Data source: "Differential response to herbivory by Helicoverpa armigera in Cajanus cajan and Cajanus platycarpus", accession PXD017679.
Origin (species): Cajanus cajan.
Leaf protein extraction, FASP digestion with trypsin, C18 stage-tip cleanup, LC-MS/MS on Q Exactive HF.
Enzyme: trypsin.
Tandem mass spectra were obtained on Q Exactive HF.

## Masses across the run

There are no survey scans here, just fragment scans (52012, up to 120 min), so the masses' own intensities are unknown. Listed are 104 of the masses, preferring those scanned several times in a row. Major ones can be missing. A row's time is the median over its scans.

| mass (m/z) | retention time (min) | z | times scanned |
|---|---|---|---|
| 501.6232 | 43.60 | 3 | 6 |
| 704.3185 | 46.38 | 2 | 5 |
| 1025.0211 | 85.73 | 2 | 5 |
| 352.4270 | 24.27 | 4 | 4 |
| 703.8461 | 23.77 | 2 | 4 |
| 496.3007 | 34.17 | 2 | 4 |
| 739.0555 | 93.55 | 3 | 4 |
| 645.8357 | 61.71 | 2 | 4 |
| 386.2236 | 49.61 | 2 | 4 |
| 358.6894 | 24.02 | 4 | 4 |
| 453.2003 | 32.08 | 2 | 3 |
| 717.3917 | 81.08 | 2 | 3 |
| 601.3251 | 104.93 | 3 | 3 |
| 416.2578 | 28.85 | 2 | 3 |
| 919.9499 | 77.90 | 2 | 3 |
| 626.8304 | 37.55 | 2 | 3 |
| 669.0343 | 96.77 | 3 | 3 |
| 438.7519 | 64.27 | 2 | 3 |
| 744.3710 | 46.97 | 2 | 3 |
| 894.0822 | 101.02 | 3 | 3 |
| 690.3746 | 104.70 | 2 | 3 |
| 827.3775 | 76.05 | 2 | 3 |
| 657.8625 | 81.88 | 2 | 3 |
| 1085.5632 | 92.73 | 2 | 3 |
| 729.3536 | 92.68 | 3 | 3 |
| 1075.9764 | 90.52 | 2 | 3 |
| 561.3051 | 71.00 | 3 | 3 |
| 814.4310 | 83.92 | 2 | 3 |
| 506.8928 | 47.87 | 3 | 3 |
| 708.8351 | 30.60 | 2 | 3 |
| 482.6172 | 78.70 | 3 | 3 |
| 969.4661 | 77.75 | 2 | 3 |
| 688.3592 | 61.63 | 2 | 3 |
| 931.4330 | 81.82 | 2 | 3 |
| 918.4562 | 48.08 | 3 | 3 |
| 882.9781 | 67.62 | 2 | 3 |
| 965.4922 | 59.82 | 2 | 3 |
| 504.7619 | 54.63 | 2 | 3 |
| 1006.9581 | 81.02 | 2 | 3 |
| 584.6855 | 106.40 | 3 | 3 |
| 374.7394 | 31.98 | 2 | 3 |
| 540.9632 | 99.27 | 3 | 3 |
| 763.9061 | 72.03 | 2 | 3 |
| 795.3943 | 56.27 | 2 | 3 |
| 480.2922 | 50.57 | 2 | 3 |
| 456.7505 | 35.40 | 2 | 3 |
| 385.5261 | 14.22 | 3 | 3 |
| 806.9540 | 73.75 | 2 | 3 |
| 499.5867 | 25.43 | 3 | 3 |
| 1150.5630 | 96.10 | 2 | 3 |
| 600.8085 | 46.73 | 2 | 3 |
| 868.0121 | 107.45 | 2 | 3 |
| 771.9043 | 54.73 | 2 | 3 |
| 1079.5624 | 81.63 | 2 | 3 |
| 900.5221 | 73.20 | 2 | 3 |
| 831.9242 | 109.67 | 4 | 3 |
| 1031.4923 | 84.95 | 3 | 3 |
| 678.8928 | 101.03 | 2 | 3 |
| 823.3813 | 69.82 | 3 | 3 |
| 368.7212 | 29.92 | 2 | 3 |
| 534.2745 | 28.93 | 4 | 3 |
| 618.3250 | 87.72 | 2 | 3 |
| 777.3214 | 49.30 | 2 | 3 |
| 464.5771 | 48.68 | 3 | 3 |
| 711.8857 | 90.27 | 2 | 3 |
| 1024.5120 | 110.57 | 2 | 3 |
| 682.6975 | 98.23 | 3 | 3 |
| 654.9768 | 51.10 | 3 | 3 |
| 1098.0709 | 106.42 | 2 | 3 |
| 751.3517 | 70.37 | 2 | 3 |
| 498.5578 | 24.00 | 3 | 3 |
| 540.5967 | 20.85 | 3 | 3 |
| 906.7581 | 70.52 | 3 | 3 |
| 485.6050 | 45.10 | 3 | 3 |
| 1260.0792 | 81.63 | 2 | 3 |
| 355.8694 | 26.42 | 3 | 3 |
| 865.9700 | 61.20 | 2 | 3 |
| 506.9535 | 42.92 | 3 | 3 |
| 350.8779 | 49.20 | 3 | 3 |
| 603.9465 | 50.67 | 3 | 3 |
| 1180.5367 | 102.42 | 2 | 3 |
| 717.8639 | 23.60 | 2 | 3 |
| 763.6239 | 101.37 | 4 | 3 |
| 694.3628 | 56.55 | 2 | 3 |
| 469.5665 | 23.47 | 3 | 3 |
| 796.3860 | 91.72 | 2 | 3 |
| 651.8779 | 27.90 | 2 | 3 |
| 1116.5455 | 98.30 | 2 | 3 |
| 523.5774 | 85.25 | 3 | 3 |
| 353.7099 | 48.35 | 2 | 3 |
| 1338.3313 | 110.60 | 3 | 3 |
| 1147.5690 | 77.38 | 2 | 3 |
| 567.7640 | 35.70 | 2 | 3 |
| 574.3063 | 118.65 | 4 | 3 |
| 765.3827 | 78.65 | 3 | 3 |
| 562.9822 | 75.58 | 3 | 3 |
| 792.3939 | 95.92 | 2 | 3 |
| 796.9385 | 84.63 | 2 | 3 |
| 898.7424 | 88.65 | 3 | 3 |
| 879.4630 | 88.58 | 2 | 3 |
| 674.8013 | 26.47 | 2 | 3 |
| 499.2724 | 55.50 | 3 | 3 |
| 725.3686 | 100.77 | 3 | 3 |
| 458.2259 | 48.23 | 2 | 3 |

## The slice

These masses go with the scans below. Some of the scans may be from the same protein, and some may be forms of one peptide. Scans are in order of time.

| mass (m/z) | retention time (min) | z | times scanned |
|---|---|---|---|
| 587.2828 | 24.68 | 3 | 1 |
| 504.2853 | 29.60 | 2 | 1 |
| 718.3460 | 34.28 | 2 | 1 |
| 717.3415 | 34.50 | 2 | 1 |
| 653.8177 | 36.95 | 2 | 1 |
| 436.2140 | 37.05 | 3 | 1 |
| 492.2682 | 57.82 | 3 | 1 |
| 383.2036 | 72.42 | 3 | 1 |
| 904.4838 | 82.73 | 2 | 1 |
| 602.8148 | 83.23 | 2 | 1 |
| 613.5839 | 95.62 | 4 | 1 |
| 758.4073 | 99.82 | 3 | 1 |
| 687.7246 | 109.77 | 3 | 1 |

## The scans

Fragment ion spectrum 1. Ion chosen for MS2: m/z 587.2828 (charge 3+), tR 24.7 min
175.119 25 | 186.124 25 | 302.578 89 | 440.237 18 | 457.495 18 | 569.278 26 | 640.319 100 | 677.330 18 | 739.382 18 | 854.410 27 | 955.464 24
Candidate: VGKYDNQTDVAEQHR, very high
Source protein: Retrovirus-related Pol polyprotein from transposon TNT 1-94 (KK1_037350, A0A151RFC3)
What each peak is: 175.119: y1, 186.124: internal-GK, 440.237: y3, 569.278: y4, 640.319: y5, 677.330: b6, 739.382: y6, 854.410: y7, 955.464: y8

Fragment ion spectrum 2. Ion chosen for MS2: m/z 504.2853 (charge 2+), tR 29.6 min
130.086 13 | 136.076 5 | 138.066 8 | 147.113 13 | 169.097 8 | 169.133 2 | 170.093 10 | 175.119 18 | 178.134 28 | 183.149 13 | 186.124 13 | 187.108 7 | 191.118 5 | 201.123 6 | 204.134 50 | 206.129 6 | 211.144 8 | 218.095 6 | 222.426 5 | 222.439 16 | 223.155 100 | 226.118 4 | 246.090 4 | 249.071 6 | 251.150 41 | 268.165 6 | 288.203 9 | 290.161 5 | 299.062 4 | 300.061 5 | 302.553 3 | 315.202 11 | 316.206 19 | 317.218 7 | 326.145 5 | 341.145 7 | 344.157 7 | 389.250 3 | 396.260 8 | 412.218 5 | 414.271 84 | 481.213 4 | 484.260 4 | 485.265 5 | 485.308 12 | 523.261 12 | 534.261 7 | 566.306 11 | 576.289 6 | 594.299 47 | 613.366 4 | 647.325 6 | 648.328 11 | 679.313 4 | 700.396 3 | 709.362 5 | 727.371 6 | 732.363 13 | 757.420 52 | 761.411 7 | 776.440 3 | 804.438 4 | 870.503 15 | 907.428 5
Candidate: HIGSGAAPLGK, very high
Source protein: 4-coumarate--CoA ligase-like 7 (KK1_026308, A0A151SAH6)
What each peak is: 130.086: y1-17, 147.113: y1, 169.097: internal-AP, 183.149: internal-PL-28, 186.124: y2-18, 187.108: y2-17, 204.134: y2, 211.144: internal-PL, 223.155: a2, 251.150: b2, 268.165: internal-PLG, 290.161: b3-18, 317.218: y3, 396.260: y4-18, 414.271: y4, 485.308: y5, 523.261: b6, 566.306: a7, 576.289: b7-18, 594.299: b7, 613.366: y7, 700.396: y8, 757.420: y9, 776.440: a9, 804.438: b9, 870.503: y10

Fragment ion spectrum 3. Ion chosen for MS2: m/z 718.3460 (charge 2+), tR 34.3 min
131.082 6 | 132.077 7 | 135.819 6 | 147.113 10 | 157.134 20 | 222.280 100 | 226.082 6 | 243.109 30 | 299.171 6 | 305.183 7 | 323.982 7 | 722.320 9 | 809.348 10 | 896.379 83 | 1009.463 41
Candidate: ALNQISSC[Carbamidomethyl]EQSAK, very high
Source protein: RING-type E3 ubiquitin transferase (KK1_019480, A0A151TCV3)
What each peak is: 147.113: y1, 157.134: a2, 243.109: internal-NQ, 299.171: b3, 305.183: y3, 722.320: y6, 809.348: y7, 896.379: y8, 1009.463: y9

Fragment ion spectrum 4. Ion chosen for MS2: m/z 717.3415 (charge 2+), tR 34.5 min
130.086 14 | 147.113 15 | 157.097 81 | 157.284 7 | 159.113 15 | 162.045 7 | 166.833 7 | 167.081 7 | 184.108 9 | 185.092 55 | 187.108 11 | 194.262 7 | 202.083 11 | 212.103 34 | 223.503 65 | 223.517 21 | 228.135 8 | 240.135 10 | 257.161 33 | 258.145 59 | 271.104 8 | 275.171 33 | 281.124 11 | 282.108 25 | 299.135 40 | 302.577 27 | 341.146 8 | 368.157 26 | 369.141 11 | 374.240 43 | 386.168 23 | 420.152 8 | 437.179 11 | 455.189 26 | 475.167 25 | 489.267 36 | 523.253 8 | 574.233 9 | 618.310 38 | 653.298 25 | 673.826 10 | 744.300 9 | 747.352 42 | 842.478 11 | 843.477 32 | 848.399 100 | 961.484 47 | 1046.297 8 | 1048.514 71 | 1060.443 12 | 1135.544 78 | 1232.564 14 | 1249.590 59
Candidate: SPNSSLTEEDVQK, very high
Source protein: 4-coumarate--CoA ligase-like 7 (KK1_026308, A0A151SAH6)
What each peak is: 130.086: y1-17, 147.113: y1, 157.097: a2, 167.081: b2-18, 184.108: internal-PN-28, 185.092: b2, 202.083: internal-NS, 212.103: internal-PN, 228.135: internal-VQ, 257.161: y2-18, 258.145: y2-17, 275.171: y2, 281.124: b3-18, 282.108: b3-17, 299.135: b3, 368.157: b4-18, 369.141: b4-17, 374.240: y3, 386.168: b4, 455.189: b5-18, 475.167: internal-TEED, 489.267: y4, 618.310: y5, 673.826: y12^2+, 747.352: y6, 848.399: y7, 961.484: y8, 1048.514: y9, 1060.443: b10, 1135.544: y10, 1232.564: y11-17, 1249.590: y11

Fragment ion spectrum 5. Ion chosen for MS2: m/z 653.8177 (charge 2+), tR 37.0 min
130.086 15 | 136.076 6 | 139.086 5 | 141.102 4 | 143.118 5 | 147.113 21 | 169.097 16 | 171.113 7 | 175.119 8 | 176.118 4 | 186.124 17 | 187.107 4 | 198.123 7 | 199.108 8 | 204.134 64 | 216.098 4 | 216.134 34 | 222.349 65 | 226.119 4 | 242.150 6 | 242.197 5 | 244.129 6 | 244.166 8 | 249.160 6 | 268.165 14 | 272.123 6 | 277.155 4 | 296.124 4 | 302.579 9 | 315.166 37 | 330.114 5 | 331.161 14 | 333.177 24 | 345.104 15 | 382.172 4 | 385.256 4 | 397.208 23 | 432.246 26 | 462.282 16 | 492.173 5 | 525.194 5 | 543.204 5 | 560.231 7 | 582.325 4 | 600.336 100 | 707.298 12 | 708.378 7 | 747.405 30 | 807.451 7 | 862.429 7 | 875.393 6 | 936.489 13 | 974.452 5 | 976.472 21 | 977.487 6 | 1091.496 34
Candidate: SKDNDFPAVEGK, very high
Source protein: Rhodanese domain-containing protein (KK1_033681, A0A151RQJ2)
What each peak is: 130.086: y1-17, 141.102: internal-PA-28, 143.118: internal-AV-28, 147.113: y1, 169.097: internal-PA, 171.113: internal-AV, 186.124: y2-18, 187.107: y2-17, 198.123: b2-18, 199.108: b2-17, 204.134: y2, 216.134: b2, 244.129: internal-KD, 268.165: internal-PAV, 315.166: y3-18, 331.161: b3, 333.177: y3, 345.104: internal-DND, 397.208: internal-PAVE, 432.246: y4, 492.173: internal-DNDF, 543.204: b5-17, 560.231: b5, 582.325: y6-18, 600.336: y6, 707.298: b6, 747.405: y7, 862.429: y8, 875.393: b8, 974.452: b9, 976.472: y9, 1091.496: y10

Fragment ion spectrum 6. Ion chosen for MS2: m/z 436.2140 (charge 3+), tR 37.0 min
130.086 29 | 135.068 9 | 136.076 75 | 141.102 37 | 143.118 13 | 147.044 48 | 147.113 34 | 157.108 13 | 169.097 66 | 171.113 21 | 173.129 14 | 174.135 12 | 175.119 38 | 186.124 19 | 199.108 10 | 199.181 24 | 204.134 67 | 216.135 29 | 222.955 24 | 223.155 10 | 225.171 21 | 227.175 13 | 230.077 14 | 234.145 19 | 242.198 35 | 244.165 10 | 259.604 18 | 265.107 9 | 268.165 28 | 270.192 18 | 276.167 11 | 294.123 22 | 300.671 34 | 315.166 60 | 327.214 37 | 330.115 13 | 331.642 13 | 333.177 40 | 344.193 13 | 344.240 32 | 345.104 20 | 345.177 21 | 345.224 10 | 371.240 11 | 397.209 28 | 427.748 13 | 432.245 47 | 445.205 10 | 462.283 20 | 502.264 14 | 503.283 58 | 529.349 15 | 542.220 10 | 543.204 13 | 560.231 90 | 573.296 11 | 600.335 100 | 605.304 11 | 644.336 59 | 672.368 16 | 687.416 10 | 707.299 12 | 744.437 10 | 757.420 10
The same neutral mass as scan 5, in a different charge state and at about the same time. Shared peaks include scan 5's b2, b5, b6, y1, y2, y3, y4 and y6.
Candidate: SKDNDFPAVEGK, very high
Source protein: Rhodanese domain-containing protein (KK1_033681, A0A151RQJ2)
What each peak is: 130.086: y1-17, 147.113: y1, 186.124: y2-18, 199.108: b2-17, 204.134: y2, 216.135: b2, 268.165: internal-PAV, 300.671: y6^2+, 315.166: y3-18, 333.177: y3, 345.104: internal-DND, 397.209: internal-PAVE, 432.245: y4, 445.205: b4, 503.283: y5, 542.220: b5-18, 543.204: b5-17, 560.231: b5, 600.335: y6, 707.299: b6

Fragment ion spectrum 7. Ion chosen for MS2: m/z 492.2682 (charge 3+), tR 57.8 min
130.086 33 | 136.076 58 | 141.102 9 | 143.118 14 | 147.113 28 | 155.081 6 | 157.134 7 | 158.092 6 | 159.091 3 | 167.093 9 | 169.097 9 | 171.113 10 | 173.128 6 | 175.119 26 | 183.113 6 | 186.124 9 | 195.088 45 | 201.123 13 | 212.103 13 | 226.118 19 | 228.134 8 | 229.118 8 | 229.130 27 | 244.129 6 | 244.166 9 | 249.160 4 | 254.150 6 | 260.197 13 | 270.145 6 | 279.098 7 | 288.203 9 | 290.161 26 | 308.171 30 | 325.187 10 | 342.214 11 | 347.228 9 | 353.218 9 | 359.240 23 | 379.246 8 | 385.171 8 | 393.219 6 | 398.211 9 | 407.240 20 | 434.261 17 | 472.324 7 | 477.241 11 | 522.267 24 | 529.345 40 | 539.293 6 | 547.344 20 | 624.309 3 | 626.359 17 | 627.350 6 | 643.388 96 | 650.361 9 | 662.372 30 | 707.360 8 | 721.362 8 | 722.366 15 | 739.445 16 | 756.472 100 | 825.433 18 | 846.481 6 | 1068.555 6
Candidate: HGLVDKYDLSSLK, very high
Source protein: 4-coumarate--CoA ligase-like 7 (KK1_026308, A0A151SAH6)
What each peak is: 130.086: y1-17, 136.076: imm. Y, 147.113: y1, 167.093: a2, 195.088: b2, 260.197: y2, 290.161: b3-18, 308.171: b3, 347.228: y3, 379.246: a4, 398.211: b7-18^2+, 407.240: b4, 434.261: y4, 522.267: b5, 547.344: y5, 650.361: b6, 662.372: y6, 825.433: y7, 1068.555: y9

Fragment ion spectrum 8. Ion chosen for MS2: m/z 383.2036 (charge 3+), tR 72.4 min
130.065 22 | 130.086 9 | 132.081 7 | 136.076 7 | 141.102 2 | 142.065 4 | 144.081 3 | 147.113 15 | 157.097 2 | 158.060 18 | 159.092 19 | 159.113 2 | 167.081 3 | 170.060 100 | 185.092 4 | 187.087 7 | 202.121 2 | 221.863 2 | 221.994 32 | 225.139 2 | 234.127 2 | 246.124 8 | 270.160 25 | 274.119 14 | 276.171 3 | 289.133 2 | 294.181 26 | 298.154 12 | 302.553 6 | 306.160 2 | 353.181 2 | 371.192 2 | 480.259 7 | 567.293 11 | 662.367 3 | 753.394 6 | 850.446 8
Candidate: unknown

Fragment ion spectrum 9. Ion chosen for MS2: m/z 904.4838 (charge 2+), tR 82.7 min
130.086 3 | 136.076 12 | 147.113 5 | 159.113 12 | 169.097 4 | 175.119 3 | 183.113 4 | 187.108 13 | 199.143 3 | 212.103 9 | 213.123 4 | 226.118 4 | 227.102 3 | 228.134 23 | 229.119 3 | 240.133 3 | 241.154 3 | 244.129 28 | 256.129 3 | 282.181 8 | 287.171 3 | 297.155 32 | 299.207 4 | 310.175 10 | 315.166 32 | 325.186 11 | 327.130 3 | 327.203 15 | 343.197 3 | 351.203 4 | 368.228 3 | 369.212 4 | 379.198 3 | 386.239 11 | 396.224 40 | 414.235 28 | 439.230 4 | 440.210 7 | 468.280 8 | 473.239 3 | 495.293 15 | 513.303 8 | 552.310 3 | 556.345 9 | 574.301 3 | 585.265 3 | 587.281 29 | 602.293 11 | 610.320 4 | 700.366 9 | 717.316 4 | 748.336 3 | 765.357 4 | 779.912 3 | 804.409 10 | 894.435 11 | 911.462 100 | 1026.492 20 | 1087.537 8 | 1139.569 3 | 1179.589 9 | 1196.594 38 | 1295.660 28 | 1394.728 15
Candidate: not identified

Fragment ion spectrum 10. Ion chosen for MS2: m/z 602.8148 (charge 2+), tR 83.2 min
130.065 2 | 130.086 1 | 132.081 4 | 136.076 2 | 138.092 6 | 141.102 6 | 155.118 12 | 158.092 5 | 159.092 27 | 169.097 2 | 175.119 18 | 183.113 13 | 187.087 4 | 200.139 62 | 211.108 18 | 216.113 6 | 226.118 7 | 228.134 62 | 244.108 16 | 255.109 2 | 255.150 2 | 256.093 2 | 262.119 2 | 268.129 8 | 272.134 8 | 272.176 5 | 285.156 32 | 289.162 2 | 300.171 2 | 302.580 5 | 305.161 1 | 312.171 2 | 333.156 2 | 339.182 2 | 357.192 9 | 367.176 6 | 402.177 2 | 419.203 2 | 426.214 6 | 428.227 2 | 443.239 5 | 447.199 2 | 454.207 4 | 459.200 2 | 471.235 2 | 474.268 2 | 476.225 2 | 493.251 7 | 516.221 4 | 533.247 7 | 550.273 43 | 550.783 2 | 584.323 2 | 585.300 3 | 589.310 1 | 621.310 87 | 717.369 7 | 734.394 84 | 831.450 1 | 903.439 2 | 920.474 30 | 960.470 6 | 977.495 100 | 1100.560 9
Candidate: NLGWLAGGFNR, very high
Source protein: Rhodanese domain-containing protein (KK1_033681, A0A151RQJ2)
What each peak is: 158.092: y1-17, 159.092: imm. W, 175.119: y1, 200.139: a2, 211.108: b2-17, 216.113: internal-GW-28, 228.134: b2, 244.108: internal-GW, 262.119: internal-FN, 268.129: b3-17, 272.134: y2-17, 272.176: internal-WL-28, 285.156: b3, 289.162: y2, 300.171: internal-WL, 333.156: internal-AGGF, 357.192: internal-LGW, 419.203: y3-17, 428.227: internal-GWLA, 443.239: a4, 454.207: b4-17, 471.235: b4, 476.225: y4-17, 493.251: y4, 533.247: y5-17, 550.273: y5, 584.323: b5, 621.310: y6, 717.369: y7-17, 734.394: y7, 903.439: y8-17, 920.474: y8, 960.470: y9-17, 977.495: y9

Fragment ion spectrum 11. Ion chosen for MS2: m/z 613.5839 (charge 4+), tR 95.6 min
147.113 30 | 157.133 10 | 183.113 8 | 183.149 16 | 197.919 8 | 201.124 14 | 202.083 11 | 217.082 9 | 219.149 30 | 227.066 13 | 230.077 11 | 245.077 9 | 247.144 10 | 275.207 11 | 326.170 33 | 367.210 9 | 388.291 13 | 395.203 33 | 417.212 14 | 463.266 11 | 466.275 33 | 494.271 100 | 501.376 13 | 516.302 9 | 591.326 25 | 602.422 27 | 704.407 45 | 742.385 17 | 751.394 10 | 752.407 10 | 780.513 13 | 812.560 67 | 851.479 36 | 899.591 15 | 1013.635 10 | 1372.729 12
Candidate: GSLHVPIFVEDEDNTPVTLLKK, very high
Source protein: Rhodanese domain-containing protein (KK1_033681, A0A151RQJ2)
What each peak is: 147.113: y1, 183.113: internal-SL-18, 201.124: internal-SL, 202.083: internal-DN-28, 217.082: internal-ED-28, 219.149: internal-FV-28, 227.066: internal-ED-18, 230.077: internal-DN, 245.077: internal-ED, 247.144: internal-FV, 275.207: y2, 367.210: a4, 388.291: y3, 395.203: b4, 466.275: a5, 494.271: b5, 501.376: y4, 591.326: b6, 602.422: y5, 704.407: b7, 742.385: y13-18^2+, 751.394: y13^2+, 851.479: b8, 899.591: y8, 1013.635: y9, 1372.729: y12

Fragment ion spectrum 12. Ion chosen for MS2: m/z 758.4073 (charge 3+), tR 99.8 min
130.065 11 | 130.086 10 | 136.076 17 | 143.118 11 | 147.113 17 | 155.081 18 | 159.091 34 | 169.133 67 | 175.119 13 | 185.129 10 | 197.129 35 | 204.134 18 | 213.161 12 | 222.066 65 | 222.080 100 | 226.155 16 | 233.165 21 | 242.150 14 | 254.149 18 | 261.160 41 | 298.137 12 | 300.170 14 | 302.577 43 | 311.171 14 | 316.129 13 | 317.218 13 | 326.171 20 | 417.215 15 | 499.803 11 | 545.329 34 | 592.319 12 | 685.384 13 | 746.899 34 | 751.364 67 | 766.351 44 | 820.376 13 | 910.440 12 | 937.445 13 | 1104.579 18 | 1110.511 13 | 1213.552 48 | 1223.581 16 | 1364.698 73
Candidate: VGPVEWLKPYTDETIVELGK, high
Source protein: Ferrochelatase (KK1_004609, A0A151SU66)
What each peak is: 130.086: y1-17, 136.076: imm. Y, 147.113: y1, 159.091: imm. W, 204.134: y2, 226.155: a3, 254.149: b3, 317.218: y3, 326.171: internal-PVE, 545.329: y5, 746.899: y13^2+, 1104.579: y10, 1364.698: y12

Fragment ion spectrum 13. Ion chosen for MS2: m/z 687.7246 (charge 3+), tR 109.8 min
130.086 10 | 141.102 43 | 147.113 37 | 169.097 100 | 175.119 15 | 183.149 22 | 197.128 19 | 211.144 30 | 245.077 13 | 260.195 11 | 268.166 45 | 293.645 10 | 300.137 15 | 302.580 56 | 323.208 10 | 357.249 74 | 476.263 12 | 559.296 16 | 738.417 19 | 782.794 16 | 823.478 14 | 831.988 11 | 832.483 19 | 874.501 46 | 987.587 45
Candidate: VPAMPIGAHTVLGFLAEPLK, high
Source protein: Retrovirus-related Pol polyprotein from transposon TNT 1-94 (KK1_037350, A0A151RFC3)
What each peak is: 130.086: y1-17, 141.102: internal-PA-28, 147.113: y1, 169.097: internal-PA, 183.149: internal-PI-28, 197.128: b2, 211.144: internal-PI, 260.195: y2, 268.166: b3, 300.137: internal-PAM, 357.249: y3, 476.263: internal-PIGAH, 831.988: y16^2+, 832.483: y16^2+ iso1, 874.501: y8, 987.587: y9

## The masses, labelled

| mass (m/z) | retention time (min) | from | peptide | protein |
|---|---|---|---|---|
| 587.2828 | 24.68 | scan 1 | VGKYDNQTDVAEQHR | Retrovirus-related Pol polyprotein from transposon TNT 1-94 (A0A151RFC3) |
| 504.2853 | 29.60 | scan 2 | HIGSGAAPLGK | 4-coumarate--CoA ligase-like 7 (A0A151SAH6) |
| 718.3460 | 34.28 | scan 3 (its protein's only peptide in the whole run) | ALNQISSC[Carbamidomethyl]EQSAK | RING-type E3 ubiquitin transferase (A0A151TCV3) (rests on one peptide) |
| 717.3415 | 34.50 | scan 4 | SPNSSLTEEDVQK | 4-coumarate--CoA ligase-like 7 (A0A151SAH6) |
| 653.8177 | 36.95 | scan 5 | SKDNDFPAVEGK | Rhodanese domain-containing protein (A0A151RQJ2) |
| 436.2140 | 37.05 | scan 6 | SKDNDFPAVEGK | Rhodanese domain-containing protein (A0A151RQJ2) |
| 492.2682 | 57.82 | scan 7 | HGLVDKYDLSSLK | 4-coumarate--CoA ligase-like 7 (A0A151SAH6) |
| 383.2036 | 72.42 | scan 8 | unknown | - |
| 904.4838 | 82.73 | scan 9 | unknown | - |
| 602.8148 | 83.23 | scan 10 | NLGWLAGGFNR | Rhodanese domain-containing protein (A0A151RQJ2) |
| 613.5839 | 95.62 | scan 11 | GSLHVPIFVEDEDNTPVTLLKK | Rhodanese domain-containing protein (A0A151RQJ2) |
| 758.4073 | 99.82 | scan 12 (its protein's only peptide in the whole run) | VGPVEWLKPYTDETIVELGK | Ferrochelatase (A0A151SU66) (rests on one peptide) |
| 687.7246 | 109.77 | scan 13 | VPAMPIGAHTVLGFLAEPLK | Retrovirus-related Pol polyprotein from transposon TNT 1-94 (A0A151RFC3) |

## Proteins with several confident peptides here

- Scans 1 and 13: 2 peptides of Retrovirus-related Pol polyprotein from transposon TNT 1-94 (KK1_037350, A0A151RFC3). These scans cover residues 1094-1108 and 1162-1181 of its 1483 residues.
- Scans 2, 4 and 7: 3 peptides of 4-coumarate--CoA ligase-like 7 (KK1_026308, A0A151SAH6). These scans cover residues 293-316 and 485-497 of its 539 residues.
- Scans 5, 6, 10 and 11: 3 peptides of Rhodanese domain-containing protein (KK1_033681, A0A151RQJ2). These scans cover residues 86-107 and 168-190 of its 216 residues.